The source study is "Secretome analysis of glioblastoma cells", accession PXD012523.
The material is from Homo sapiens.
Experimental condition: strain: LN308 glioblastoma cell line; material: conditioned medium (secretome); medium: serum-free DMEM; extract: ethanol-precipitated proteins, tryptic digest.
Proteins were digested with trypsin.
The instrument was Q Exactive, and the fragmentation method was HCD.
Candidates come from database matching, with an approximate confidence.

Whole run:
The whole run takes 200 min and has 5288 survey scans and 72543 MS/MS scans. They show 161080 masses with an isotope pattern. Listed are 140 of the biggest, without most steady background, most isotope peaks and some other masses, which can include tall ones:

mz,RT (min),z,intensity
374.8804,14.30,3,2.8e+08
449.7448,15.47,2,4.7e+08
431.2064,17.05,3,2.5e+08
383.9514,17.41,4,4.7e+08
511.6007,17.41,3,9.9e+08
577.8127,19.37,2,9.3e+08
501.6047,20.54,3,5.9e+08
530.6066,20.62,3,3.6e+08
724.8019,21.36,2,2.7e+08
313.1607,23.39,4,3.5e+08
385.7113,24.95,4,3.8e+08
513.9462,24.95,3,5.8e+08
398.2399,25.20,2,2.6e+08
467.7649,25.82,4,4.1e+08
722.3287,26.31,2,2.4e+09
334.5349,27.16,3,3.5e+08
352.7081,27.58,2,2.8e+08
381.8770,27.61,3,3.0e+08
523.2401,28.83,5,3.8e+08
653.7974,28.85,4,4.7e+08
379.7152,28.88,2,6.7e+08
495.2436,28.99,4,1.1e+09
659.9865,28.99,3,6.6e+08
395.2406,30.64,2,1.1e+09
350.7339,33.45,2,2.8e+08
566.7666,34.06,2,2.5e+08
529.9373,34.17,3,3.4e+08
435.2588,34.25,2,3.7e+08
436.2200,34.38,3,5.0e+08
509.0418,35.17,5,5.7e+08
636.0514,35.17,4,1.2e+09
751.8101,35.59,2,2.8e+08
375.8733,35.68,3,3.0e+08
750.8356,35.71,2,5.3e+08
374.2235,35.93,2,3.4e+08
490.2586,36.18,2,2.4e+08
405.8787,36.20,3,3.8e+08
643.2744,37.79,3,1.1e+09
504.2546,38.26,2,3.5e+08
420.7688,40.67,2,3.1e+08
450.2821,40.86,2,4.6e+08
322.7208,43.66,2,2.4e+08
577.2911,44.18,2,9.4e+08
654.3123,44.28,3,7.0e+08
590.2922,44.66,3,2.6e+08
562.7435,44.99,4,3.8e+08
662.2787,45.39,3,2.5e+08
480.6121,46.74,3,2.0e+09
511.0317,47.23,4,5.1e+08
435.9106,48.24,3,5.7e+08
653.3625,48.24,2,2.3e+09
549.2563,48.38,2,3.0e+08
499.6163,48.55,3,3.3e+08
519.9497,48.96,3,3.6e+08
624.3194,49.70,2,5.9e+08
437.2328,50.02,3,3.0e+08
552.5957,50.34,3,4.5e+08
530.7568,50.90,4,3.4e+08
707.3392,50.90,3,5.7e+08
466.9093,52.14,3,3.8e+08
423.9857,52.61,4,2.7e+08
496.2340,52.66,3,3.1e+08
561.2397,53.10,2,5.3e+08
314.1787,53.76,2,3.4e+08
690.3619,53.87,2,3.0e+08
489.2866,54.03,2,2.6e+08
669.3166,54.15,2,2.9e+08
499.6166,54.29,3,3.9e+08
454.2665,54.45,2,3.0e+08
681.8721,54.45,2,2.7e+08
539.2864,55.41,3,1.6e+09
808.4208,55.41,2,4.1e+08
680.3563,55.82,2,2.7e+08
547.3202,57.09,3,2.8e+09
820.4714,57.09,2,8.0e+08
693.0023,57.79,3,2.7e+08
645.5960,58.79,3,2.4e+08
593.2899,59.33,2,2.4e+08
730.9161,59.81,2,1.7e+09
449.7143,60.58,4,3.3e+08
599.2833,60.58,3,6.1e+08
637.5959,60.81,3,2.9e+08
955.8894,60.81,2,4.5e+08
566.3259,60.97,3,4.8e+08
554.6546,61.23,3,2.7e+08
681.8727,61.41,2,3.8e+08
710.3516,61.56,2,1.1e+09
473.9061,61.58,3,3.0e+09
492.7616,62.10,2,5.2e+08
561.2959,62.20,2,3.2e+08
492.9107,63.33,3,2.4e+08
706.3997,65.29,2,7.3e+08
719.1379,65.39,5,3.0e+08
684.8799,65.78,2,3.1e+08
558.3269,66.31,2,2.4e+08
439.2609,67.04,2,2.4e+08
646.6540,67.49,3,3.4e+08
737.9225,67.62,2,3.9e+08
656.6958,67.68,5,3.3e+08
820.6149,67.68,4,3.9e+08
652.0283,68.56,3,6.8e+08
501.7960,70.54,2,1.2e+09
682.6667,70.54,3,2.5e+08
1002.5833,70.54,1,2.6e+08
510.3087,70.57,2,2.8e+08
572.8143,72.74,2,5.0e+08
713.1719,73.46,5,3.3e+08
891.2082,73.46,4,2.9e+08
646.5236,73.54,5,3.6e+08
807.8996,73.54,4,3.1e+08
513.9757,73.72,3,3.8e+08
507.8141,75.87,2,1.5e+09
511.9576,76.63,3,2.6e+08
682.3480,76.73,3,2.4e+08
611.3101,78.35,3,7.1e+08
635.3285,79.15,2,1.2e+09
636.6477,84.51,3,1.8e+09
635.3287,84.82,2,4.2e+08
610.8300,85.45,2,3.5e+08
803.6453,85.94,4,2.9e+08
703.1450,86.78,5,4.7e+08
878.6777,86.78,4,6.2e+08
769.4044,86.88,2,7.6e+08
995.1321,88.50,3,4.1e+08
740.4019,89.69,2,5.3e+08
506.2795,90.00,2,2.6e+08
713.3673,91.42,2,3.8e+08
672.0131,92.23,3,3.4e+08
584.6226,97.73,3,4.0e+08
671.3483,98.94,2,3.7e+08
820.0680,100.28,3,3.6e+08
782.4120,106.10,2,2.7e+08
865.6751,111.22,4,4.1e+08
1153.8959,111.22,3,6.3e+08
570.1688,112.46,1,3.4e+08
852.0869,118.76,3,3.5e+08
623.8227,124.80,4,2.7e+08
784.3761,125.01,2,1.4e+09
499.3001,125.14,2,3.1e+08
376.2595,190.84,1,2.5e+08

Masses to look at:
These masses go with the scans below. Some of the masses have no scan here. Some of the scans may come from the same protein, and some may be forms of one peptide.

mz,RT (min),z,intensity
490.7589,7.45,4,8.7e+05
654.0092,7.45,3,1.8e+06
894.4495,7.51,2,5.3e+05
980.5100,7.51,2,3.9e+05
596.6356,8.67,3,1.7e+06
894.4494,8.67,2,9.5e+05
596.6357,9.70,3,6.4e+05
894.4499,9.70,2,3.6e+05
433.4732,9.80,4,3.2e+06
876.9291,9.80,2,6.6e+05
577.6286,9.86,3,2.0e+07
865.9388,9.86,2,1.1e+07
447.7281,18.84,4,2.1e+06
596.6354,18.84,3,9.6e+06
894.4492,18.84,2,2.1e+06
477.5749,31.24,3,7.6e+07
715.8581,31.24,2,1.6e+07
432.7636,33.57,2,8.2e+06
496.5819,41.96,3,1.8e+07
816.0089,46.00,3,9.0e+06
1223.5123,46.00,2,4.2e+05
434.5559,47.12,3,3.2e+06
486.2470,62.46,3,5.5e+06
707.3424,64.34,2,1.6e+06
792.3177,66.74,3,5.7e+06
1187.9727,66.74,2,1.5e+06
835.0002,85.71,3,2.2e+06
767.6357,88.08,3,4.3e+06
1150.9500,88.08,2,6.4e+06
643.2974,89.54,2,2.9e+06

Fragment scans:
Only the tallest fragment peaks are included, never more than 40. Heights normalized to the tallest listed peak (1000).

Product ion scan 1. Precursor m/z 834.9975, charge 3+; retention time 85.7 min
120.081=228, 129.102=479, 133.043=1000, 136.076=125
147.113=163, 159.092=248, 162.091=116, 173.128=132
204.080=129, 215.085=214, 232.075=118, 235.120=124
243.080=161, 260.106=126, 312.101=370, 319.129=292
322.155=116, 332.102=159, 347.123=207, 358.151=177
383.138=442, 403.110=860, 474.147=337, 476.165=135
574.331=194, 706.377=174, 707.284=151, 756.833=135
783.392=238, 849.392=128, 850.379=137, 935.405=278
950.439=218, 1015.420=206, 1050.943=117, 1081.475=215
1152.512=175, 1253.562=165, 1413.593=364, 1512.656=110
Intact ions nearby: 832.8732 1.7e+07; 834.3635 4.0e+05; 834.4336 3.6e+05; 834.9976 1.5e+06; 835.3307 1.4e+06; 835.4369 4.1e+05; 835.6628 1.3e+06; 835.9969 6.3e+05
Interpreted peaks: none made
Plausible peptides: unassigned

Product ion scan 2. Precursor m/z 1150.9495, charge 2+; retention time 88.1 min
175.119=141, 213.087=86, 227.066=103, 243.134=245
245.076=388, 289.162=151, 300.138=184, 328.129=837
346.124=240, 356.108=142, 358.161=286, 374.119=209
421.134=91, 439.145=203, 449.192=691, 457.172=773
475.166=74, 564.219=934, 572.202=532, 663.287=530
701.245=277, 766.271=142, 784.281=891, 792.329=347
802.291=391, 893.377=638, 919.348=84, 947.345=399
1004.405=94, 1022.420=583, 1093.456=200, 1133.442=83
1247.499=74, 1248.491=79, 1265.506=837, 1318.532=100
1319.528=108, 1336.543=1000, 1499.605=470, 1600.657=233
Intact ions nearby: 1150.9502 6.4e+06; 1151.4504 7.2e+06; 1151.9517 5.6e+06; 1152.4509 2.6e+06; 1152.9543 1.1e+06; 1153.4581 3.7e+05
Interpreted peaks: y1 = 175.119 | y2 = 289.162 | y3 = 449.192 | y4 = 564.219 | y5 = 663.287 | y6 = 792.329 | y7 = 893.377 | y8 = 1022.420 | y9 = 1093.456 | y11 = 1265.506 | y12 = 1336.543 | y13 = 1499.605 | y14 = 1600.657 | b3 = 328.129 | b4 = 457.172 | b5 = 572.202 | b6 = 701.245 | b7 = 802.291 | y8-H2O = 1004.405 | y10-NH3 = 1133.442 | y11-H2O = 1247.499 | y12-H2O = 1318.532 | b7-H2O = 784.281 | b8-H2O = 947.345 | a3 = 300.138 | ED-H2O internal = 227.066 | LE internal = 243.134 | ED internal = 245.076 | DET internal = 346.124 | EDE-H2O internal = 356.108 | LED internal = 358.161 | EDE internal = 374.119 | EDET internal = 475.166 | y11-H2O iso1 = 1248.491 | y12-H2O iso1 = 1319.528
Plausible peptides:
1. C[Pyro-carbamidomethyl]ALEDETYADGAETEVDC[Carbamidomethyl]NR, probability 70%
2. another sequence or form, probability 30%

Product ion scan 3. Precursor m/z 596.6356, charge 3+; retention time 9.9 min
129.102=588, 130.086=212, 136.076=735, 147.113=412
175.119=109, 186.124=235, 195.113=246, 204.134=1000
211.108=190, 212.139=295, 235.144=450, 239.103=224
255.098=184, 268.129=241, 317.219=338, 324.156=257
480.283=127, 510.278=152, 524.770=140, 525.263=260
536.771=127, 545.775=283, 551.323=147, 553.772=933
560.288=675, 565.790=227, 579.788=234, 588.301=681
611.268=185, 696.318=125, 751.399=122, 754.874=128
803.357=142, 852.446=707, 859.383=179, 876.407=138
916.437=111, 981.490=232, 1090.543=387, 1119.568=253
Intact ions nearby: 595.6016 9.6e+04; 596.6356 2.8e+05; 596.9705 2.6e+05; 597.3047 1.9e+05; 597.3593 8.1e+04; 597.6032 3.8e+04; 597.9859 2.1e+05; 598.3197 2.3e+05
Interpreted peaks: y1 = 147.113 | y1-H2O = 129.102 | y1-NH3 = 130.086 | immonium Y = 136.076
Plausible peptides:
1. [Carbamidomethyl]-YVQELQKHQETAEK, probability 30%
2. YVQELQKH[Carbamidomethyl]QETAEK, probability 5%
3. another sequence or form, probability 65%

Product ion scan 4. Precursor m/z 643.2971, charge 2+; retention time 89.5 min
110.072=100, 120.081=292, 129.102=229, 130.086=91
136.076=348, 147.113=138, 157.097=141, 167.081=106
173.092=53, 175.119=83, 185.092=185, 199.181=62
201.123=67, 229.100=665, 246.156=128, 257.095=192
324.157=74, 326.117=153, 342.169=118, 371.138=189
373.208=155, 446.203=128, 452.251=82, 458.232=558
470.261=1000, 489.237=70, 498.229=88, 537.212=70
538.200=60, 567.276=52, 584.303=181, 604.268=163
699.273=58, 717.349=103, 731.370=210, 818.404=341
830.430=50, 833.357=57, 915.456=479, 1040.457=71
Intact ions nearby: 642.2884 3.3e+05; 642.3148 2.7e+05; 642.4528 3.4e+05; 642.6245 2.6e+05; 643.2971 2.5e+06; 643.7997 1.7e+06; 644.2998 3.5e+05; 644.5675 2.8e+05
Interpreted peaks: y1 = 147.113 | y3 = 373.208 | y4 = 470.261 | y5 = 584.303 | y6 = 731.370 | y7 = 818.404 | y8 = 915.456 | y8++ = 458.232 | b2 = 257.095 | b3 = 371.138 | y1-H2O = 129.102 | y1-NH3 = 130.086 | y4-H2O = 452.251 | y5-NH3 = 567.276 | b5-H2O = 537.212 | b5-NH3 = 538.200 | a2 = 229.100 | PS-CO internal = 157.097 | PS-H2O internal = 167.081 | PS internal = 185.092 | PPE internal = 324.157 | NPSF internal = 446.203 | immonium F = 120.081
Plausible peptides:
1. C[Pyro-carbamidomethyl]LNPSFNPPEK, probability 75%
2. another sequence or form, probability 25%

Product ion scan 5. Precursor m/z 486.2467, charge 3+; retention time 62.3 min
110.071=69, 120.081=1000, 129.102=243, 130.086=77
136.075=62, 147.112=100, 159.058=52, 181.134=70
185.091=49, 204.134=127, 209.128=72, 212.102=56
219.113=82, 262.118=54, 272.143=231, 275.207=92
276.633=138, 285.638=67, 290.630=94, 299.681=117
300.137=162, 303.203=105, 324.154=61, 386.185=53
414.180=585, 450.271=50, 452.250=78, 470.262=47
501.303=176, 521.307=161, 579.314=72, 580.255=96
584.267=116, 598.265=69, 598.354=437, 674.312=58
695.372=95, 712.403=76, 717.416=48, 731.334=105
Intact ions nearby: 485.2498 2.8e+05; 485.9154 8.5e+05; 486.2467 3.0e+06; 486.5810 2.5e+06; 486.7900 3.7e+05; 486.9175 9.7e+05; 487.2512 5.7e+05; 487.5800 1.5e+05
Interpreted peaks: y1 = 147.112 | y2 = 275.207 | y4 = 501.303 | y5 = 598.354 | y5++ = 299.681 | y6 = 712.403 | b2 = 300.137 | b3 = 414.180 | b5 = 598.265 | y1-H2O = 129.102 | y1-NH3 = 130.086 | y6-NH3 = 695.372 | b5-H2O = 580.255 | a1 = 159.058 | a2 = 272.143 | a3 = 386.185 | PS internal = 185.091 | NP internal = 212.102 | FN internal = 262.118 | PPE internal = 324.154 | PPEK internal = 452.250 | immonium F = 120.081
Plausible peptides:
1. [Delta:H(2)C(2)]-C[Carbamidomethyl]LNPSFNPPEKK, probability 90%

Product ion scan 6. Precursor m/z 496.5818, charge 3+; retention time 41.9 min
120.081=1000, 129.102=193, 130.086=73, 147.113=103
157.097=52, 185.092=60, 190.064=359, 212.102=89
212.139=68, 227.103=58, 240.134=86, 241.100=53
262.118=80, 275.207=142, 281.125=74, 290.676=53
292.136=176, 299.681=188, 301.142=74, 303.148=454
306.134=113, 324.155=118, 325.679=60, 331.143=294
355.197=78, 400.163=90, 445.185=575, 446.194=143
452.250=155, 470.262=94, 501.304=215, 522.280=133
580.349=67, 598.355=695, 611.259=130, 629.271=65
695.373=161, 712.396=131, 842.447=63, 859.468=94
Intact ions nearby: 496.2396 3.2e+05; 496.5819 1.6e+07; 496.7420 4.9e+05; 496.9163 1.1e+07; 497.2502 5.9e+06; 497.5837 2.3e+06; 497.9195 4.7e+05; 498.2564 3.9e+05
Against scan 5, the neutral mass is about 31.01 Da heavier. Recurring here: scan 5's y1, y2, y4, y5, y5++ and y6. Moved by the same mass: scan 5's b2 to 331.143, b3 to 445.185, b5 to 629.271.
Interpreted peaks: y1 = 147.113 | y2 = 275.207 | y4 = 501.304 | y5 = 598.355 | y5++ = 299.681 | y6 = 712.396 | y7 = 859.468 | y9++ = 522.280 | b2 = 331.143 | b3 = 445.185 | b5 = 629.271 | y1-H2O = 129.102 | y1-NH3 = 130.086 | y5-H2O = 580.349 | y5-H2O++ = 290.676 | y6-NH3 = 695.373 | y7-NH3 = 842.447 | b5-H2O = 611.259 | a1 = 190.064 | a2 = 303.148 | PS-CO internal = 157.097 | PS internal = 185.092 | NP internal = 212.102 | PE internal = 227.103 | FN internal = 262.118 | PPE internal = 324.155 | PEK internal = 355.197 | PPEK internal = 452.250 | immonium F = 120.081
Plausible peptides:
1. [Carbamidomethyl]-C[Carbamidomethyl]LNPSFNPPEKK, probability 75%
2. another sequence or form, probability 25%

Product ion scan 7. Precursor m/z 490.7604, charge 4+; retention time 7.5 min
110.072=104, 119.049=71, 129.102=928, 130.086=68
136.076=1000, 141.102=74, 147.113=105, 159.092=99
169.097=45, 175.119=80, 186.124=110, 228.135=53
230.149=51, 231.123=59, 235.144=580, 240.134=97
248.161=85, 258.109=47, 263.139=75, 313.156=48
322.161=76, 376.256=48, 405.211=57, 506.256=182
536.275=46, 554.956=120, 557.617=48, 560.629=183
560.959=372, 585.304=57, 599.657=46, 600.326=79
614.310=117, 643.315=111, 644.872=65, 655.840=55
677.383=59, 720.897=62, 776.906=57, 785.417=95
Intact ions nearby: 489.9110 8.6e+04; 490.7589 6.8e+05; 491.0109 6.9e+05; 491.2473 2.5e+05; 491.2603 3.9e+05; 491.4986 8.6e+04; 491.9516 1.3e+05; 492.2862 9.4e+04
Interpreted peaks: y1 = 147.113 | y2 = 248.161 | y3 = 376.256 | y6 = 677.383 | y9++ = 536.275 | y10++ = 600.326 | y12++ = 720.897 | y13++ = 785.417 | y15+++ = 599.657 | b2 = 263.139 | y1-H2O = 129.102 | y1-NH3 = 130.086 | y2-H2O = 230.149 | y11-NH3++ = 655.840 | y13-NH3++ = 776.906 | a2 = 235.144 | VQ internal = 228.135 | QE internal = 258.109 | immonium H = 110.072 | immonium Y = 136.076
Plausible peptides:
1. YVQELQKHQETAEKTK, probability 99%

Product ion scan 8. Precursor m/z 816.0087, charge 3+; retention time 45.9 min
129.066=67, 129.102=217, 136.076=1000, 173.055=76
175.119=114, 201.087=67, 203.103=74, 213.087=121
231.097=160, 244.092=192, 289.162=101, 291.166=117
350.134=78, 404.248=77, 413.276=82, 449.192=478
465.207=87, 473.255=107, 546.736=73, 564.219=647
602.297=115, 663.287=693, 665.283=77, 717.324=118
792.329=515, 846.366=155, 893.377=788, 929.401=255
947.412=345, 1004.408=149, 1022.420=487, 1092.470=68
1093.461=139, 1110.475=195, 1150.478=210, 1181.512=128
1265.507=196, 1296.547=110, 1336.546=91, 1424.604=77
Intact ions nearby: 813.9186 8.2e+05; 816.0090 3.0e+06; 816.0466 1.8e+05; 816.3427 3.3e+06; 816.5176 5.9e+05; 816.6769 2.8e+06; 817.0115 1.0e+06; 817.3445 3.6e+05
Interpreted peaks: y1 = 175.119 | y2 = 289.162 | y3 = 449.192 | y4 = 564.219 | y5 = 663.287 | y6 = 792.329 | y7 = 893.377 | y8 = 1022.420 | y9 = 1093.461 | y10 = 1150.478 | y11 = 1265.507 | y12 = 1336.546 | b4 = 473.255 | b5 = 602.297 | b6 = 717.324 | b7 = 846.366 | b8 = 947.412 | b9 = 1110.475 | b10 = 1181.512 | b11 = 1296.547 | b13 = 1424.604 | y8-H2O = 1004.408 | b8-H2O = 929.401 | b8-H2O++ = 465.207 | b9-H2O = 1092.470 | b9-H2O++ = 546.736 | GA internal = 129.066 | DG internal = 173.055 | AE internal = 201.087 | ET-CO internal = 203.103 | ET-H2O internal = 213.087 | ET internal = 231.097 | ADG internal = 244.092 | YAD internal = 350.134 | immonium Y = 136.076
Plausible peptides:
1. KC[Carbamidomethyl]ALEDETYADGAETEVDC[Carbamidomethyl]NR, probability 99%

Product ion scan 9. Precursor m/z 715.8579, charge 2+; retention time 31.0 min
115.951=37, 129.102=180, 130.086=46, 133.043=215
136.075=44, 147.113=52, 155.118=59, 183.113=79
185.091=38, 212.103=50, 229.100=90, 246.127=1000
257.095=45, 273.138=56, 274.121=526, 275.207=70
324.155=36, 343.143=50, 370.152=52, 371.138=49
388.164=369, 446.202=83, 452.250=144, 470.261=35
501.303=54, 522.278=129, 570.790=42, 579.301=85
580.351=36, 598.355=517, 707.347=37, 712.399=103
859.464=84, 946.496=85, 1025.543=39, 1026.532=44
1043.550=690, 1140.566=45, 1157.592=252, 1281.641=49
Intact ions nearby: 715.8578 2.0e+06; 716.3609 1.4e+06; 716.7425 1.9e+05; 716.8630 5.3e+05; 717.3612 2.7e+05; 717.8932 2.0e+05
Relative to scan 5, this peptide measures about 26.02 Da lighter. The peaks in common include scan 5's y1, y2, y4, y5 and y6. Shifted by that mass: that scan's b2 to 274.121, b3 to 388.164.
Interpreted peaks: y1 = 147.113 | y2 = 275.207 | y4 = 501.303 | y5 = 598.355 | y6 = 712.399 | y7 = 859.464 | y8 = 946.496 | y9 = 1043.550 | y9++ = 522.278 | y10 = 1157.592 | y10++ = 579.301 | b2 = 274.121 | b3 = 388.164 | y1-H2O = 129.102 | y1-NH3 = 130.086 | y9-H2O = 1025.543 | y9-NH3 = 1026.532 | y10-NH3 = 1140.566 | y10-NH3++ = 570.790 | b3-H2O = 370.152 | b3-NH3 = 371.138 | a1 = 133.043 | a2 = 246.127 | precursor-NH3++ = 707.347 | PS internal = 185.091 | NP internal = 212.103 | PPE internal = 324.155 | NPSF internal = 446.202 | PPEK internal = 452.250
Plausible peptides:
1. C[Carbamidomethyl]LNPSFNPPEKK, probability 99%

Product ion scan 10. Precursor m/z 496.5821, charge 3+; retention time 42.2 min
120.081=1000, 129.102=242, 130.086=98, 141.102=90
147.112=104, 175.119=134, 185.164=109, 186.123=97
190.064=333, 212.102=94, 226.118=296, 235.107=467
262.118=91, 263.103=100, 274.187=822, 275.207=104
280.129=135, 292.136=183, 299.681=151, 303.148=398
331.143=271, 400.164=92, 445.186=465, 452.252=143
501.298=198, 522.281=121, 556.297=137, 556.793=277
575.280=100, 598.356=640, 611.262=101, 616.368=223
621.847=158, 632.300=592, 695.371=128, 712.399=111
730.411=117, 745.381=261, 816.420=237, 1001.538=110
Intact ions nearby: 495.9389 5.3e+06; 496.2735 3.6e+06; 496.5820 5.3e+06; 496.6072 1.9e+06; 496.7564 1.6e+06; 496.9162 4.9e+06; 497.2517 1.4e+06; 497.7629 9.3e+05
Against scan 9, this peptide measures about 57.02 Da heavier. Shared peaks include that scan's y1, y2, y4, y5, y6 and y9++. Moved by the same mass: that scan's b2 to 331.143, b3 to 445.186.
Interpreted peaks: y1 = 147.112 | y2 = 275.207 | y4 = 501.298 | y5 = 598.356 | y5++ = 299.681 | y6 = 712.399 | y9++ = 522.281 | b2 = 331.143 | b3 = 445.186 | y1-H2O = 129.102 | y1-NH3 = 130.086 | y6-NH3 = 695.371 | b5-H2O = 611.262 | a1 = 190.064 | a2 = 303.148 | NP internal = 212.102 | SF internal = 235.107 | FN internal = 262.118 | PPEK internal = 452.252 | immonium F = 120.081
Plausible peptides:
1. [Carbamidomethyl]-C[Carbamidomethyl]LNPSFNPPEKK, probability 75%
2. another sequence or form, probability 25%

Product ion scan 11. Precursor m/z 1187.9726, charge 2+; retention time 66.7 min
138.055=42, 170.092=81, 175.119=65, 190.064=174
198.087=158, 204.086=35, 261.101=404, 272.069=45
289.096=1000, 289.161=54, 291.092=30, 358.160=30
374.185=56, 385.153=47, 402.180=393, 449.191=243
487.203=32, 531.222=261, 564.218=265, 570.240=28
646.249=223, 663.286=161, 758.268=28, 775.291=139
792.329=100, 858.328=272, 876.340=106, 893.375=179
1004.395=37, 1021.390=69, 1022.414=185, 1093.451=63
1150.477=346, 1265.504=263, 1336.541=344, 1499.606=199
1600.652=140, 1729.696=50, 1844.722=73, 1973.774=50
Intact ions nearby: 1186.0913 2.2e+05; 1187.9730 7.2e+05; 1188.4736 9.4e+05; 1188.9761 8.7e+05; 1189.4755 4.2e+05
Compared with scan 8, the neutral mass is about 71.07 Da lighter. The peaks in common include that scan's y5, y6, y7, y8, y9, y10, y11 and y12. Moved by the same mass: scan 8's b4 to 402.180 (b3 here), b5 to 531.222 (b4 here), b6 to 646.249 (b5 here), b7 to 775.291 (b6 here), b8 to 876.340 (b7 here).
Interpreted peaks: y1 = 175.119 | y2 = 289.161 | y3 = 449.191 | y4 = 564.218 | y5 = 663.286 | y6 = 792.329 | y7 = 893.375 | y8 = 1022.414 | y9 = 1093.451 | y10 = 1150.477 | y11 = 1265.504 | y12 = 1336.541 | y13 = 1499.606 | y14 = 1600.652 | y15 = 1729.696 | y16 = 1844.722 | y17 = 1973.774 | b2 = 289.096 | b3 = 402.180 | b4 = 531.222 | b5 = 646.249 | b6 = 775.291 | b7 = 876.340 | b7-H2O = 858.328 | b8-H2O = 1021.390 | a1 = 190.064 | a2 = 261.101 | a3 = 374.185 | LED internal = 358.160 | LEDE internal = 487.203
Plausible peptides:
1. [Carbamidomethyl]-C[Carbamidomethyl]ALEDETYADGAETEVDC[Carbamidomethyl]NR, probability 70%
2. another sequence or form, probability 30%

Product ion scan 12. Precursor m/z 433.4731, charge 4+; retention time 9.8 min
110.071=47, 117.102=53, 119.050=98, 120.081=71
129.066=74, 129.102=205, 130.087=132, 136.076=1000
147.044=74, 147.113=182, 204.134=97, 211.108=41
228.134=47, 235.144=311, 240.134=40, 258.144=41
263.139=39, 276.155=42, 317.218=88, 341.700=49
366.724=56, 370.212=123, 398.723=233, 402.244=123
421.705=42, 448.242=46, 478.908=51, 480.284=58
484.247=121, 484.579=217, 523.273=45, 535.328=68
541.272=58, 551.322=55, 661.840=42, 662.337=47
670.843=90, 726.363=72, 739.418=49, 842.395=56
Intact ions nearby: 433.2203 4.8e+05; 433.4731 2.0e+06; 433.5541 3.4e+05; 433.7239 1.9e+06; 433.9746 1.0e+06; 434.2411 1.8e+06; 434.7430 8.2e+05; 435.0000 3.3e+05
Against scan 7, the neutral mass is about 229.15 Da lighter. Shared peaks include that scan's b2 and y1. Moved by the same mass, divided by the ion's charge: scan 7's y6 to 448.242 (y4 here), y9++ to 421.705 (y7++ here), y13++ to 670.843 (y11++ here), y15+++ to 523.273 (y13+++ here).
Interpreted peaks: y1 = 147.113 | y2 = 276.155 | y4 = 448.242 | y7 = 842.395 | y7++ = 421.705 | y11++ = 670.843 | y13+++ = 523.273 | b2 = 263.139 | y1-H2O = 129.102 | y1-NH3 = 130.087 | y2-H2O = 258.144 | y9-NH3++ = 541.272 | y11-H2O++ = 661.840 | y12-NH3++ = 726.363 | a2 = 235.144 | VQ internal = 228.134 | immonium H = 110.071 | immonium Y = 136.076 | y11-H2O++ iso1 = 662.337
Plausible peptides:
1. YVQELQKHQETAEK, probability 99%

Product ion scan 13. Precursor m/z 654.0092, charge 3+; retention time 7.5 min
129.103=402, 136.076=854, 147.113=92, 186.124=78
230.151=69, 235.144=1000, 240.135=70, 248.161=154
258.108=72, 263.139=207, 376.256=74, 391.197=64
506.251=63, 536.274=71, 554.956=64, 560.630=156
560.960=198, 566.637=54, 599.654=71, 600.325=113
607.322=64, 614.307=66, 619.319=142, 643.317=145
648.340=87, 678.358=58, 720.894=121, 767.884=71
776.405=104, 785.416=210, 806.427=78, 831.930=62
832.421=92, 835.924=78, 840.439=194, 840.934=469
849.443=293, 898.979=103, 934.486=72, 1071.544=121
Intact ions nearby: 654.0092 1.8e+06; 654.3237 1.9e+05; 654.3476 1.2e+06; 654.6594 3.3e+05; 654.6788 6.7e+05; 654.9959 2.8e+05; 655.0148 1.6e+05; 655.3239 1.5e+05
The same neutral mass as scan 7, at another charge and at about the same time. Recurring here: that scan's y1, y2, y3, y9++, y10++, y12++, y13++ and y15+++.
Interpreted peaks: y1 = 147.113 | y2 = 248.161 | y3 = 376.256 | y7 = 806.427 | y8 = 934.486 | y9 = 1071.544 | y9++ = 536.274 | y10++ = 600.325 | y12++ = 720.894 | y13++ = 785.416 | y14++ = 849.443 | y15++ = 898.979 | y15+++ = 599.654 | b2 = 263.139 | b3 = 391.197 | y1-H2O = 129.103 | y2-H2O = 230.151 | y13-H2O++ = 776.405 | y14-H2O++ = 840.439 | y14-NH3++ = 840.934 | a2 = 235.144 | precursor-NH3+++ = 648.340 | QE internal = 258.108 | immonium Y = 136.076
Plausible peptides:
1. YVQELQKHQETAEKTK, probability 99%

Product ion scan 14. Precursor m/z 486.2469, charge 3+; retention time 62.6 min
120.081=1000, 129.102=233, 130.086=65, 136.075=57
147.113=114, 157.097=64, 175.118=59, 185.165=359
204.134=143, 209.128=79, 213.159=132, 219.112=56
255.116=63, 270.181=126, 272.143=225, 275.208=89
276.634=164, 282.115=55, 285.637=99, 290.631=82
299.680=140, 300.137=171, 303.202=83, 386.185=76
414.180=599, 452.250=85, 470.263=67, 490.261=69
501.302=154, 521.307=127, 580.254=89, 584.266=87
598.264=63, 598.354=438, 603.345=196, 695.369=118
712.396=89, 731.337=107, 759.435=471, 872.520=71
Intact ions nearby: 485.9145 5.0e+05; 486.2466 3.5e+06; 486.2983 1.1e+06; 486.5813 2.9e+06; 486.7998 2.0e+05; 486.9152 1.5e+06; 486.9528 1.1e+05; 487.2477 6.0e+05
Same precursor as scan 5 and at about the same time. Shared peaks include scan 5's b3, b5, y1, y2, y4, y5, y5++ and y6.
Interpreted peaks: y1 = 147.113 | y2 = 275.208 | y4 = 501.302 | y5 = 598.354 | y5++ = 299.680 | y6 = 712.396 | b2 = 300.137 | b3 = 414.180 | b5 = 598.264 | y1-H2O = 129.102 | y1-NH3 = 130.086 | y6-NH3 = 695.369 | b5-H2O = 580.254 | a2 = 272.143 | a3 = 386.185 | PPEK internal = 452.250 | immonium F = 120.081
Plausible peptides:
1. [Delta:H(2)C(2)]-C[Carbamidomethyl]LNPSFNPPEKK, probability 90%

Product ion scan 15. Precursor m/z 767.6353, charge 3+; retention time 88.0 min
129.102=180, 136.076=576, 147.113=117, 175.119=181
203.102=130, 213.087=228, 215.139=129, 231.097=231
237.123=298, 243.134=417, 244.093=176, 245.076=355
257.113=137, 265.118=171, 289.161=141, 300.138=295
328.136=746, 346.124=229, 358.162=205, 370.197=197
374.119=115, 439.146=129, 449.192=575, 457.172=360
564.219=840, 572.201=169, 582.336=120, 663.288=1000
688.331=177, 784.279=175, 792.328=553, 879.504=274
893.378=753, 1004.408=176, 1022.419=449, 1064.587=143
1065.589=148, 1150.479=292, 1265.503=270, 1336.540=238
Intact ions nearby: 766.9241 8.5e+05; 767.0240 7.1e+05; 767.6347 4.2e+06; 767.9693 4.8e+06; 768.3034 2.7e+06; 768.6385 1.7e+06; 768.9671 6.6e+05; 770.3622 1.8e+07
Relative to scan 8, the neutral mass is about 145.12 Da lighter. The peaks in common include scan 8's y4, y5, y6, y7, y8, y10, y11 and y12. Moved by the same mass: scan 8's b4 to 328.136 (b3 here), b5 to 457.172 (b4 here), b6 to 572.201 (b5 here).
Interpreted peaks: y1 = 175.119 | y2 = 289.161 | y3 = 449.192 | y4 = 564.219 | y5 = 663.288 | y6 = 792.328 | y7 = 893.378 | y8 = 1022.419 | y10 = 1150.479 | y11 = 1265.503 | y12 = 1336.540 | b3 = 328.136 | b4 = 457.172 | b5 = 572.201 | y8-H2O = 1004.408 | b7-H2O = 784.279 | a3 = 300.138 | ET-CO internal = 203.102 | ET-H2O internal = 213.087 | LE-CO internal = 215.139 | ET internal = 231.097 | TY-CO internal = 237.123 | LE internal = 243.134 | ADG internal = 244.093 | ED internal = 245.076 | TY internal = 265.118 | DET internal = 346.124 | LED internal = 358.162 | EDE internal = 374.119 | immonium Y = 136.076
Plausible peptides:
1. C[Pyro-carbamidomethyl]ALEDETYADGAETEVDC[Carbamidomethyl]NR, probability 70%
2. another sequence or form, probability 30%

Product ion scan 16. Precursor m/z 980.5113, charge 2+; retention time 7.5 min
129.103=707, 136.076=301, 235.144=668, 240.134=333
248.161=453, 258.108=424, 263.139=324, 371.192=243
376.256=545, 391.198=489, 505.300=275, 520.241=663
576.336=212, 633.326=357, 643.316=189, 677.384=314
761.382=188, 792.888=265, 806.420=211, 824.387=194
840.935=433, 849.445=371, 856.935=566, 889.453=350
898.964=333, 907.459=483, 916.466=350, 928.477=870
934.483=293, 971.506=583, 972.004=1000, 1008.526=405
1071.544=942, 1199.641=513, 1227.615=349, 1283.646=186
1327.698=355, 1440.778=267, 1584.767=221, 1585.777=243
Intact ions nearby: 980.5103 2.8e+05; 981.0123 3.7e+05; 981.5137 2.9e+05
Same neutral mass as scan 13, in a different charge state and at about the same time. Recurring here: that scan's b2, b3, y2, y3, y7, y8, y9 and y14++.
Interpreted peaks: y2 = 248.161 | y3 = 376.256 | y4 = 505.300 | y5 = 576.336 | y6 = 677.384 | y7 = 806.420 | y8 = 934.483 | y9 = 1071.544 | y10 = 1199.641 | y11 = 1327.698 | y12 = 1440.778 | y14++ = 849.445 | b2 = 263.139 | b3 = 391.198 | b4 = 520.241 | b5 = 633.326 | b6 = 761.382 | b10 = 1283.646 | b13 = 1584.767 | b13++ = 792.888 | b14++ = 856.935 | b15++ = 907.459 | y1-H2O = 129.103 | y8-H2O = 916.466 | y14-NH3++ = 840.935 | b8-H2O = 1008.526 | a2 = 235.144 | precursor-H2O++ = 971.506 | precursor-NH3++ = 972.004 | QE internal = 258.108 | QEL internal = 371.192 | immonium Y = 136.076 | b13 iso1 = 1585.777
Plausible peptides:
1. YVQELQKHQETAEKTK, probability 99%

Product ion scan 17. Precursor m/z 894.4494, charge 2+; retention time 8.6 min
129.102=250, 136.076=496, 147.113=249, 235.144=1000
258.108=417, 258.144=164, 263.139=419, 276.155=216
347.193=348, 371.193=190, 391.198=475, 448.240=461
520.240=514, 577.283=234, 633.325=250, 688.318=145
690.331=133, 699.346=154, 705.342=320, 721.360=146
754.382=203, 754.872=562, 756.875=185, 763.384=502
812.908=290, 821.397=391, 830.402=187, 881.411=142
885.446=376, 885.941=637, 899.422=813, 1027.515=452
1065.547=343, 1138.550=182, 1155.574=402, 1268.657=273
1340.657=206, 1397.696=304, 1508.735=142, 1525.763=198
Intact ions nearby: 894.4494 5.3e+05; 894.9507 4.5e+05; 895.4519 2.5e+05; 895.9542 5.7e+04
Compared with scan 12, this peptide measures about 57.02 Da heavier. Recurring here: that scan's b2, y1, y2 and y4. Moved by the same mass: scan 12's y7 to 899.422.
Interpreted peaks: y1 = 147.113 | y2 = 276.155 | y3 = 347.193 | y4 = 448.240 | y5 = 577.283 | y6 = 705.342 | y7 = 899.422 | y8 = 1027.515 | y9 = 1155.574 | y10 = 1268.657 | y11 = 1397.696 | y12 = 1525.763 | y12++ = 763.384 | b2 = 263.139 | b3 = 391.198 | b4 = 520.240 | b5 = 633.325 | b10 = 1340.657 | b11++ = 721.360 | b12++ = 756.875 | b13++ = 821.397 | y1-H2O = 129.102 | y2-H2O = 258.144 | y6-NH3 = 688.318 | y7-H2O = 881.411 | y9-NH3 = 1138.550 | y12-NH3 = 1508.735 | y12-H2O++ = 754.382 | y12-NH3++ = 754.872 | b8-H2O = 1065.547 | a2 = 235.144 | precursor-H2O++ = 885.446 | precursor-NH3++ = 885.941 | QE internal = 258.108 | QEL internal = 371.193 | immonium Y = 136.076
Plausible peptides:
1. YVQELQKH[Carbamidomethyl]QETAEK, probability 90%

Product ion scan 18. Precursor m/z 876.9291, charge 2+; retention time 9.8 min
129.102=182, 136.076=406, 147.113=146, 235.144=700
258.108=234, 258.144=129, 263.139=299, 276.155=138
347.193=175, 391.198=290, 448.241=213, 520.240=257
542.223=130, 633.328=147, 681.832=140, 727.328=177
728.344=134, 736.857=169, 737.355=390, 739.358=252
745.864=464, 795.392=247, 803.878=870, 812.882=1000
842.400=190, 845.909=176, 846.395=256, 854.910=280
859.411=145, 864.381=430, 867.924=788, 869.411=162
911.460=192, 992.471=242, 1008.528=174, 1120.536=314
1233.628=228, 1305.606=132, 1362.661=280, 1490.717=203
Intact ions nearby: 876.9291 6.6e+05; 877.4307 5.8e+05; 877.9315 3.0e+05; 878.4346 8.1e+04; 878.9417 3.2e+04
Interpreted peaks: none made
Plausible peptides: unidentified

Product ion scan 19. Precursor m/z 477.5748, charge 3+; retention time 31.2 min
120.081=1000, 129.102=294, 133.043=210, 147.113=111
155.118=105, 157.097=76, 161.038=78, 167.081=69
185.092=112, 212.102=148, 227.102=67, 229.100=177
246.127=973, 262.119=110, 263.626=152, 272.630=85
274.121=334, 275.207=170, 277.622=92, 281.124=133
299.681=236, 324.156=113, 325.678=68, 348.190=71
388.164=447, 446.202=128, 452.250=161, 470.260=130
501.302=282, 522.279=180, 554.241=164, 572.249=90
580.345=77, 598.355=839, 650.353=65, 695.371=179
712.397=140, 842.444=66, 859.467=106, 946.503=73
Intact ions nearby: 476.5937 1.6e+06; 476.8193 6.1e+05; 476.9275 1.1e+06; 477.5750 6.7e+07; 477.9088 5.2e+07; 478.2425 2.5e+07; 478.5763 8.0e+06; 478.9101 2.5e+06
Same neutral mass as scan 9, in a different charge state and at about the same time. Recurring here: scan 9's y1, y2, y4, y5, y6, y7, y8 and y9++.
Interpreted peaks: y1 = 147.113 | y2 = 275.207 | y4 = 501.302 | y5 = 598.355 | y5++ = 299.681 | y6 = 712.397 | y7 = 859.467 | y8 = 946.503 | y9++ = 522.279 | b2 = 274.121 | b3 = 388.164 | b5 = 572.249 | y1-H2O = 129.102 | y5-H2O = 580.345 | y6-NH3 = 695.371 | y6-NH3++ = 348.190 | y7-NH3 = 842.444 | b5-H2O = 554.241 | a1 = 133.043 | a2 = 246.127 | PS-CO internal = 157.097 | PS-H2O internal = 167.081 | PS internal = 185.092 | NP internal = 212.102 | PE internal = 227.102 | FN internal = 262.119 | PPE internal = 324.156 | NPSF internal = 446.202 | PPEK internal = 452.250 | immonium F = 120.081
Plausible peptides:
1. C[Carbamidomethyl]LNPSFNPPEKK, probability 99%

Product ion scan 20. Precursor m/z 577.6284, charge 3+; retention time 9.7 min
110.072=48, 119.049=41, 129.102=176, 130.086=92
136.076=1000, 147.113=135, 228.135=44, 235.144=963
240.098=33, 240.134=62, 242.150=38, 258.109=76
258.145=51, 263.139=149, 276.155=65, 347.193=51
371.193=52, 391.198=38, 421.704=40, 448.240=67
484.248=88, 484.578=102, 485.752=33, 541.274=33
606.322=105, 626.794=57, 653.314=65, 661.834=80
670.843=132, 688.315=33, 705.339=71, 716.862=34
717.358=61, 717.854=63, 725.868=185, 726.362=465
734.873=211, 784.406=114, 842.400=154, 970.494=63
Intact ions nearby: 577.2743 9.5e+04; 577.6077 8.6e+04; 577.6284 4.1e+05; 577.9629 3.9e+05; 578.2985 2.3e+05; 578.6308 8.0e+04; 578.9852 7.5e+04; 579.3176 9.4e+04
Same neutral mass as scan 12, at another charge and at about the same time. Recurring here: that scan's b2, y1, y2, y4, y7, y7++ and y11++.
Interpreted peaks: y1 = 147.113 | y2 = 276.155 | y3 = 347.193 | y4 = 448.240 | y6 = 705.339 | y7 = 842.400 | y7++ = 421.704 | y8 = 970.494 | y8++ = 485.752 | y10++ = 606.322 | y11++ = 670.843 | y12++ = 734.873 | y13++ = 784.406 | b2 = 263.139 | b3 = 391.198 | y1-H2O = 129.102 | y1-NH3 = 130.086 | y2-H2O = 258.145 | y6-NH3 = 688.315 | y11-H2O++ = 661.834 | y12-H2O++ = 725.868 | y12-NH3++ = 726.362 | a2 = 235.144 | VQ internal = 228.135 | QE-H2O internal = 240.098 | LQ internal = 242.150 | QE internal = 258.109 | QEL internal = 371.193 | immonium H = 110.072 | immonium Y = 136.076
Plausible peptides:
1. YVQELQKHQETAEK, probability 99%

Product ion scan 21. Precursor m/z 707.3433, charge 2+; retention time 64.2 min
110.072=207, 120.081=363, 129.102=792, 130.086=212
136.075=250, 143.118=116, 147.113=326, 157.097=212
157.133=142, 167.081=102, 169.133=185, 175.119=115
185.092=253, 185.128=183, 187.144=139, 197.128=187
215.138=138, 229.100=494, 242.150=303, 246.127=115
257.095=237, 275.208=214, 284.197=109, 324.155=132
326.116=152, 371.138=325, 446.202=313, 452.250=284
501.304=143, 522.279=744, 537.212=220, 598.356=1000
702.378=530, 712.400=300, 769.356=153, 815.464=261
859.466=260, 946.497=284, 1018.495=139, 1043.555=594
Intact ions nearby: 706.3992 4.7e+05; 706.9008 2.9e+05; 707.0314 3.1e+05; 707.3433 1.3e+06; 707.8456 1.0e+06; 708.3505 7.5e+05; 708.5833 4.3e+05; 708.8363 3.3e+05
Against scan 9, this peptide measures about 17.03 Da lighter. Recurring here: scan 9's y2, y4, y5, y6, y7, y8, y9 and y9++. Shifted by that mass: scan 9's b3 to 371.138.
Interpreted peaks: y1 = 147.113 | y2 = 275.208 | y4 = 501.304 | y5 = 598.356 | y6 = 712.400 | y7 = 859.466 | y8 = 946.497 | y9 = 1043.555 | y9++ = 522.279 | b3 = 371.138 | y1-H2O = 129.102 | y1-NH3 = 130.086 | b5-H2O = 537.212 | a2 = 246.127 | PS-CO internal = 157.097 | PS-H2O internal = 167.081 | PS internal = 185.092 | PPE internal = 324.155 | PSFN internal = 446.202 | PPEK internal = 452.250 | immonium F = 120.081
Plausible peptides:
1. C[Carbamidomethyl]LN[Ammonia-loss]PSFNPPEKK, probability 55%
2. another sequence or form, probability 45%

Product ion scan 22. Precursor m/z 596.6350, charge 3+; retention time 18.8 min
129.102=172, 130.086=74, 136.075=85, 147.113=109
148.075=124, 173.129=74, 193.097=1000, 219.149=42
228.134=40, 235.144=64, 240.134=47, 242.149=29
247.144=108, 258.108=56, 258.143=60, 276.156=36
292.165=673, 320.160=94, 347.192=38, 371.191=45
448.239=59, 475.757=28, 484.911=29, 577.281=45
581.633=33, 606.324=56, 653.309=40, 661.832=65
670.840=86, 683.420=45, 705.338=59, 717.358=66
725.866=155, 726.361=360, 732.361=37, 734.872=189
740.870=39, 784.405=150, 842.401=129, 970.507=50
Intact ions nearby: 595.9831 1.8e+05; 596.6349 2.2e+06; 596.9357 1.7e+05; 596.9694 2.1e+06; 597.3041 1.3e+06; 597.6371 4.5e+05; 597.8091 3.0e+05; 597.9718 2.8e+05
The same neutral mass as scan 17, in a different charge state, but 10 min later. A modification may sit on another residue here, which would move the fragments between the two sites. The peaks in common include that scan's y1, y2, y3, y4, y5 and y6.
Interpreted peaks: y1 = 147.113 | y2 = 276.156 | y3 = 347.192 | y4 = 448.239 | y5 = 577.281 | y6 = 705.338 | y7 = 842.401 | y8 = 970.507 | y10++ = 606.324 | y12++ = 734.872 | y13++ = 784.405 | b2 = 320.160 | b10++ = 670.840 | y1-H2O = 129.102 | y1-NH3 = 130.086 | y2-H2O = 258.143 | y12-H2O++ = 725.866 | y12-NH3++ = 726.361 | b10-H2O++ = 661.832 | a1 = 193.097 | a2 = 292.165 | VQ internal = 228.134 | LQ internal = 242.149 | QE internal = 258.108 | QEL internal = 371.191 | immonium Y = 136.075
Plausible peptides:
1. [Carbamidomethyl]-YVQELQKHQETAEK, probability 85%
2. another sequence or form, probability 15%

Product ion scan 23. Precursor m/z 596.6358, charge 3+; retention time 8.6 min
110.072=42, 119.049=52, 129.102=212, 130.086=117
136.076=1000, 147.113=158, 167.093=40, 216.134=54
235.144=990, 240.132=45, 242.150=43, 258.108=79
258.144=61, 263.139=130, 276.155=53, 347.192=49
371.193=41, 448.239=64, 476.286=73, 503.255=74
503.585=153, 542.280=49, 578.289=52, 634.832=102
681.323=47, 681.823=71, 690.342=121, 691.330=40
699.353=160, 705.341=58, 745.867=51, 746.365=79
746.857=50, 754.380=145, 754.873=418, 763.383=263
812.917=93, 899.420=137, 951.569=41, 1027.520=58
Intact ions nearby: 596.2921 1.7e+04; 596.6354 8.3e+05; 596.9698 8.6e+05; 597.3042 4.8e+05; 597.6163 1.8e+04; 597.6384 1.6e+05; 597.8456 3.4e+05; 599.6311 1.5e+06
The same neutral mass as scan 17, at another charge and at about the same time. Shared peaks include scan 17's y1, y2, y3, y4, y6, y7, y8 and y12++.
Interpreted peaks: y1 = 147.113 | y2 = 276.155 | y3 = 347.192 | y4 = 448.239 | y6 = 705.341 | y7 = 899.420 | y8 = 1027.520 | y9++ = 578.289 | y10++ = 634.832 | y11++ = 699.353 | y12++ = 763.383 | y13++ = 812.917 | b2 = 263.139 | b8++ = 542.280 | y1-H2O = 129.102 | y1-NH3 = 130.086 | y2-H2O = 258.144 | y11-H2O++ = 690.342 | y12-H2O++ = 754.380 | y12-NH3++ = 754.873 | a2 = 235.144 | LQ internal = 242.150 | QE internal = 258.108 | QEL internal = 371.193 | immonium H = 110.072 | immonium Y = 136.076
Plausible peptides:
1. YVQELQKH[Carbamidomethyl]QETAEK, probability 90%

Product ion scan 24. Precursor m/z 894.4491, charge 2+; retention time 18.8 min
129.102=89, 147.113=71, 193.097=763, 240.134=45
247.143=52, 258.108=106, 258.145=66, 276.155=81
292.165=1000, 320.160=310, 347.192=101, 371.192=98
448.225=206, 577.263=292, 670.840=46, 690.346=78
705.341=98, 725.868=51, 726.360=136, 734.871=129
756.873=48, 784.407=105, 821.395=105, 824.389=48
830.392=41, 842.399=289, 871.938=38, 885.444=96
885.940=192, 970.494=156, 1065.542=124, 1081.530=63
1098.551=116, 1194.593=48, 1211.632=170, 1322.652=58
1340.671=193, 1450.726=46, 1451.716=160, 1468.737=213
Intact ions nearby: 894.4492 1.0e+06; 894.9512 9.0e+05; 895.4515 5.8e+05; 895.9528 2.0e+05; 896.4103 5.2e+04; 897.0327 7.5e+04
The same neutral mass as scan 22, in a different charge state and at about the same time. The peaks in common include scan 22's y1, y2, y3, y6, y7, y8, y12++ and y13++.
Interpreted peaks: y1 = 147.113 | y2 = 276.155 | y3 = 347.192 | y6 = 705.341 | y7 = 842.399 | y8 = 970.494 | y9 = 1098.551 | y12 = 1468.737 | y12++ = 734.871 | y13++ = 784.407 | b2 = 320.160 | b4 = 577.263 | b5 = 690.346 | b12++ = 756.873 | b13++ = 821.395 | y1-H2O = 129.102 | y2-H2O = 258.145 | y7-H2O = 824.389 | y9-NH3 = 1081.530 | y12-H2O = 1450.726 | y12-NH3 = 1451.716 | y12-H2O++ = 725.868 | y12-NH3++ = 726.360 | b8-H2O = 1065.542 | b9-NH3 = 1194.593 | b10-H2O = 1322.652 | a1 = 193.097 | a2 = 292.165 | precursor-H2O++ = 885.444 | precursor-NH3++ = 885.940 | QE internal = 258.108 | QEL internal = 371.192
Plausible peptides:
1. [Carbamidomethyl]-YVQELQKHQETAEK, probability 80%
2. another sequence or form, probability 20%

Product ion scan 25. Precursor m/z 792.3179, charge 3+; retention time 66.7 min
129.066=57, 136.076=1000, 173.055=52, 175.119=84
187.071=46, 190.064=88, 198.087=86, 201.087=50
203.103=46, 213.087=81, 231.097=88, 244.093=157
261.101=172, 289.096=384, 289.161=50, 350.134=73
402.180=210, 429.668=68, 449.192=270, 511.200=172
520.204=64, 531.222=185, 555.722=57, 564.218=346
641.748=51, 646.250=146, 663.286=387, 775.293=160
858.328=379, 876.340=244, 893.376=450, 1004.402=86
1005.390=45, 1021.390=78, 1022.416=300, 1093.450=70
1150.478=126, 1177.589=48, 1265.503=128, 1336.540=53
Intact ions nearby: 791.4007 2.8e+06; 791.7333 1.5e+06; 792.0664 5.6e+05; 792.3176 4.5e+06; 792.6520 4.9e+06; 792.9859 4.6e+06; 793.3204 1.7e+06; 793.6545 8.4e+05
Against scan 8, the neutral mass is about 71.07 Da lighter. Shared peaks include that scan's y4, y5, y7, y8, y9, y10, y11 and y12. Shifted by that mass: that scan's b4 to 402.180 (b3 here), b5 to 531.222 (b4 here), b6 to 646.250 (b5 here), b7 to 775.293 (b6 here), b8 to 876.340 (b7 here).
Interpreted peaks: y1 = 175.119 | y2 = 289.161 | y3 = 449.192 | y4 = 564.218 | y5 = 663.286 | y7 = 893.376 | y8 = 1022.416 | y9 = 1093.450 | y10 = 1150.478 | y11 = 1265.503 | y12 = 1336.540 | b2 = 289.096 | b3 = 402.180 | b4 = 531.222 | b5 = 646.250 | b6 = 775.293 | b7 = 876.340 | y8-H2O = 1004.402 | y8-NH3 = 1005.390 | b7-H2O = 858.328 | b8-H2O = 1021.390 | a1 = 190.064 | a2 = 261.101 | GA internal = 129.066 | DG internal = 173.055 | AD internal = 187.071 | AE internal = 201.087 | ET-CO internal = 203.103 | ET-H2O internal = 213.087 | ET internal = 231.097 | ADG internal = 244.093 | YAD internal = 350.134 | immonium Y = 136.076
Plausible peptides:
1. [Carbamidomethyl]-C[Carbamidomethyl]ALEDETYADGAETEVDC[Carbamidomethyl]NR, probability 75%
2. another sequence or form, probability 25%

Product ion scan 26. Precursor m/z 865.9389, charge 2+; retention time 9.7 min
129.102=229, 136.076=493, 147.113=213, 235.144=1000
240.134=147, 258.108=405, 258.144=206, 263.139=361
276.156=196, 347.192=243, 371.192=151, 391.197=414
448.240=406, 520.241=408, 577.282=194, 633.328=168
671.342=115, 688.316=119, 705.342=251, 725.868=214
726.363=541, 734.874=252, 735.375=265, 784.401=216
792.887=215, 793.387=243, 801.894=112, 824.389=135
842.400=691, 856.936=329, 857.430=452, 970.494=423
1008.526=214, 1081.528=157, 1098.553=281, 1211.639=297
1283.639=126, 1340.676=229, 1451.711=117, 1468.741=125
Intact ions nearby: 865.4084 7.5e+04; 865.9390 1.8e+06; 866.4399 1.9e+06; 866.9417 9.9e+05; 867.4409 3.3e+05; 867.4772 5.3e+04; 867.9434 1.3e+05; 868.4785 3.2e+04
The same neutral mass as scan 12, in a different charge state and at about the same time. Shared peaks include that scan's b2, y1, y2, y4 and y7.
Interpreted peaks: y1 = 147.113 | y2 = 276.156 | y3 = 347.192 | y4 = 448.240 | y5 = 577.282 | y6 = 705.342 | y7 = 842.400 | y8 = 970.494 | y9 = 1098.553 | y10 = 1211.639 | y11 = 1340.676 | y12 = 1468.741 | y12++ = 734.874 | y13++ = 784.401 | b2 = 263.139 | b3 = 391.197 | b4 = 520.241 | b5 = 633.328 | b10 = 1283.639 | b13++ = 792.887 | y1-H2O = 129.102 | y2-H2O = 258.144 | y6-NH3 = 688.316 | y7-H2O = 824.389 | y9-NH3 = 1081.528 | y12-NH3 = 1451.711 | y12-H2O++ = 725.868 | y12-NH3++ = 726.363 | b8-H2O = 1008.526 | a2 = 235.144 | precursor-H2O++ = 856.936 | precursor-NH3++ = 857.430 | QE internal = 258.108 | QEL internal = 371.192 | immonium Y = 136.076 | y12++ iso1 = 735.375 | b13++ iso1 = 793.387
Plausible peptides:
1. YVQELQKHQETAEK, probability 99%

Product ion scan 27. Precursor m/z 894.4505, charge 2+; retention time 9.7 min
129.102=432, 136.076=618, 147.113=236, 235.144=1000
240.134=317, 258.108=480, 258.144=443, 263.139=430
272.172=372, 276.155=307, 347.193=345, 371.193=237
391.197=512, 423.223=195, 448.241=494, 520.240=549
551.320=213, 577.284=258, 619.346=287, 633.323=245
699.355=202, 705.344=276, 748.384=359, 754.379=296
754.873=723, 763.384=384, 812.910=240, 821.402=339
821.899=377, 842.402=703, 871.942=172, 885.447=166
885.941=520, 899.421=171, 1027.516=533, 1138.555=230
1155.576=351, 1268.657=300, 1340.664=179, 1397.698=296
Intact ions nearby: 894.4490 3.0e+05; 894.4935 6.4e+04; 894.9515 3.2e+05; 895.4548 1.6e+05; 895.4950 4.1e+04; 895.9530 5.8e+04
Same neutral mass as scan 23, in a different charge state. Shared peaks include that scan's y2, y3, y4, y6, y7, y8, y11++ and y12++.
Interpreted peaks: y1 = 147.113 | y2 = 276.155 | y3 = 347.193 | y4 = 448.241 | y5 = 577.284 | y6 = 705.344 | y7 = 899.421 | y8 = 1027.516 | y9 = 1155.576 | y10 = 1268.657 | y11 = 1397.698 | y11++ = 699.355 | y12++ = 763.384 | b2 = 263.139 | b3 = 391.197 | b4 = 520.240 | b5 = 633.323 | b10 = 1340.664 | b13++ = 821.402 | y1-H2O = 129.102 | y2-H2O = 258.144 | y9-NH3 = 1138.555 | y12-H2O++ = 754.379 | y12-NH3++ = 754.873 | a2 = 235.144 | precursor-H2O++ = 885.447 | precursor-NH3++ = 885.941 | QE internal = 258.108 | QEL internal = 371.193 | immonium Y = 136.076 | b13++ iso1 = 821.899
Plausible peptides:
1. YVQELQKH[Carbamidomethyl]QETAEK, probability 50%
2. YVQELQK[Carbamidomethyl]HQETAEK, probability 25%
3. another sequence or form, probability 25%

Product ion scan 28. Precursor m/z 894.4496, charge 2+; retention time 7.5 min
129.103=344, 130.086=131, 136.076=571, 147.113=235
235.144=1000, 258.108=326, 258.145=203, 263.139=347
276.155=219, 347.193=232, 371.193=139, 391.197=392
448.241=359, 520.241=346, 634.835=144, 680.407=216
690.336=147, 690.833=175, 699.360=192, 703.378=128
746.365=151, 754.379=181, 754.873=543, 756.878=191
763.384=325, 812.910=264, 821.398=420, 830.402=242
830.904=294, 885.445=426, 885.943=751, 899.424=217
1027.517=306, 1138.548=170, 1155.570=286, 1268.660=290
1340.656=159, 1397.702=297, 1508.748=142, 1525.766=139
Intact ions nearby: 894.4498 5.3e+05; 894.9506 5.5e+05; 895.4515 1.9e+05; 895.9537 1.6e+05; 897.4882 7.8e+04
Same precursor as scan 17. Recurring here: that scan's y4, y7, y8, y9, y10, y11, y12 and y12++.
Interpreted peaks: y1 = 147.113 | y2 = 276.155 | y3 = 347.193 | y4 = 448.241 | y7 = 899.424 | y8 = 1027.517 | y9 = 1155.570 | y10 = 1268.660 | y10++ = 634.835 | y11 = 1397.702 | y11++ = 699.360 | y12 = 1525.766 | y12++ = 763.384 | b2 = 263.139 | b3 = 391.197 | b4 = 520.241 | b10 = 1340.656 | b12++ = 756.878 | b13++ = 821.398 | y1-H2O = 129.103 | y1-NH3 = 130.086 | y2-H2O = 258.145 | y9-NH3 = 1138.548 | y12-NH3 = 1508.748 | y12-H2O++ = 754.379 | y12-NH3++ = 754.873 | a2 = 235.144 | precursor-H2O++ = 885.445 | precursor-NH3++ = 885.943 | QE internal = 258.108 | QEL internal = 371.193 | immonium Y = 136.076
Plausible peptides:
1. YVQELQKH[Carbamidomethyl]QETAEK, probability 65%
2. YVQELQKHQE[Carbamidomethyl]TAEK, probability 5%
3. another sequence or form, probability 30%

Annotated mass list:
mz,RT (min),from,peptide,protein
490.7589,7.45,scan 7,YVQELQKHQETAEKTK,FSTL1
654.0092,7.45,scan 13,YVQELQKHQETAEKTK,FSTL1
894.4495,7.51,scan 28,YVQELQKH[Carbamidomethyl]QETAEK (uncertain),"FSTL1, if the peptide is right"
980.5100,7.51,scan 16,YVQELQKHQETAEKTK,FSTL1
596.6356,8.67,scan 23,YVQELQKH[Carbamidomethyl]QETAEK,FSTL1
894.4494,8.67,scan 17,YVQELQKH[Carbamidomethyl]QETAEK,FSTL1
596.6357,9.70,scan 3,[Carbamidomethyl]-YVQELQKHQETAEK (only a guess),"FSTL1, if the peptide is right"
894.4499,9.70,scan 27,YVQELQKH[Carbamidomethyl]QETAEK (uncertain),"FSTL1, if the peptide is right"
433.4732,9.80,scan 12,YVQELQKHQETAEK,FSTL1
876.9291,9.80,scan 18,not assigned,-
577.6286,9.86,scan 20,YVQELQKHQETAEK,FSTL1
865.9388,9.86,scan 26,YVQELQKHQETAEK,FSTL1
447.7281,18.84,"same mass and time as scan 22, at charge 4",[Carbamidomethyl]-YVQELQKHQETAEK,FSTL1
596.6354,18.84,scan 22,[Carbamidomethyl]-YVQELQKHQETAEK,FSTL1
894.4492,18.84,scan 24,[Carbamidomethyl]-YVQELQKHQETAEK (uncertain),"FSTL1, if the peptide is right"
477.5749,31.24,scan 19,C[Carbamidomethyl]LNPSFNPPEKK,FSTL1
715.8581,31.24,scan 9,C[Carbamidomethyl]LNPSFNPPEKK,FSTL1
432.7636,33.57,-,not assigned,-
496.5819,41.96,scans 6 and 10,[Carbamidomethyl]-C[Carbamidomethyl]LNPSFNPPEKK (uncertain),"FSTL1, if the peptide is right"
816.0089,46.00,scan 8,KC[Carbamidomethyl]ALEDETYADGAETEVDC[Carbamidomethyl]NR,FSTL1
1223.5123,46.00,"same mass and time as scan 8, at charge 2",KC[Carbamidomethyl]ALEDETYADGAETEVDC[Carbamidomethyl]NR,FSTL1
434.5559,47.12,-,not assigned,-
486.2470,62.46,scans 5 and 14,[Delta:H(2)C(2)]-C[Carbamidomethyl]LNPSFNPPEKK,FSTL1
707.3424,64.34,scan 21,C[Carbamidomethyl]LN[Ammonia-loss]PSFNPPEKK (uncertain),"FSTL1, if the peptide is right"
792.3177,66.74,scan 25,[Carbamidomethyl]-C[Carbamidomethyl]ALEDETYADGAETEVDC[Carbamidomethyl]NR (uncertain),"FSTL1, if the peptide is right"
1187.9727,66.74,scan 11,[Carbamidomethyl]-C[Carbamidomethyl]ALEDETYADGAETEVDC[Carbamidomethyl]NR (uncertain),"FSTL1, if the peptide is right"
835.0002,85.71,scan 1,not assigned,-
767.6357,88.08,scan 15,C[Pyro-carbamidomethyl]ALEDETYADGAETEVDC[Carbamidomethyl]NR (uncertain),"FSTL1, if the peptide is right"
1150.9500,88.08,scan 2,C[Pyro-carbamidomethyl]ALEDETYADGAETEVDC[Carbamidomethyl]NR (uncertain),"FSTL1, if the peptide is right"
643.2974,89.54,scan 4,C[Pyro-carbamidomethyl]LNPSFNPPEK (uncertain),"FSTL1, if the peptide is right"

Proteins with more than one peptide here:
- Scans 5, 7, 8, 9, 12, 13, 14, 16, 17, 19, 20, 22, 23 and 26: 4 peptides of Follistatin-related protein 1 (FSTL1, Q12841). These scans cover residues 221-252 and 286-301 of its 308 residues. Scans 2, 3, 4, 6, 10, 11, 15, 21, 24, 25, 27 and 28 may belong here too.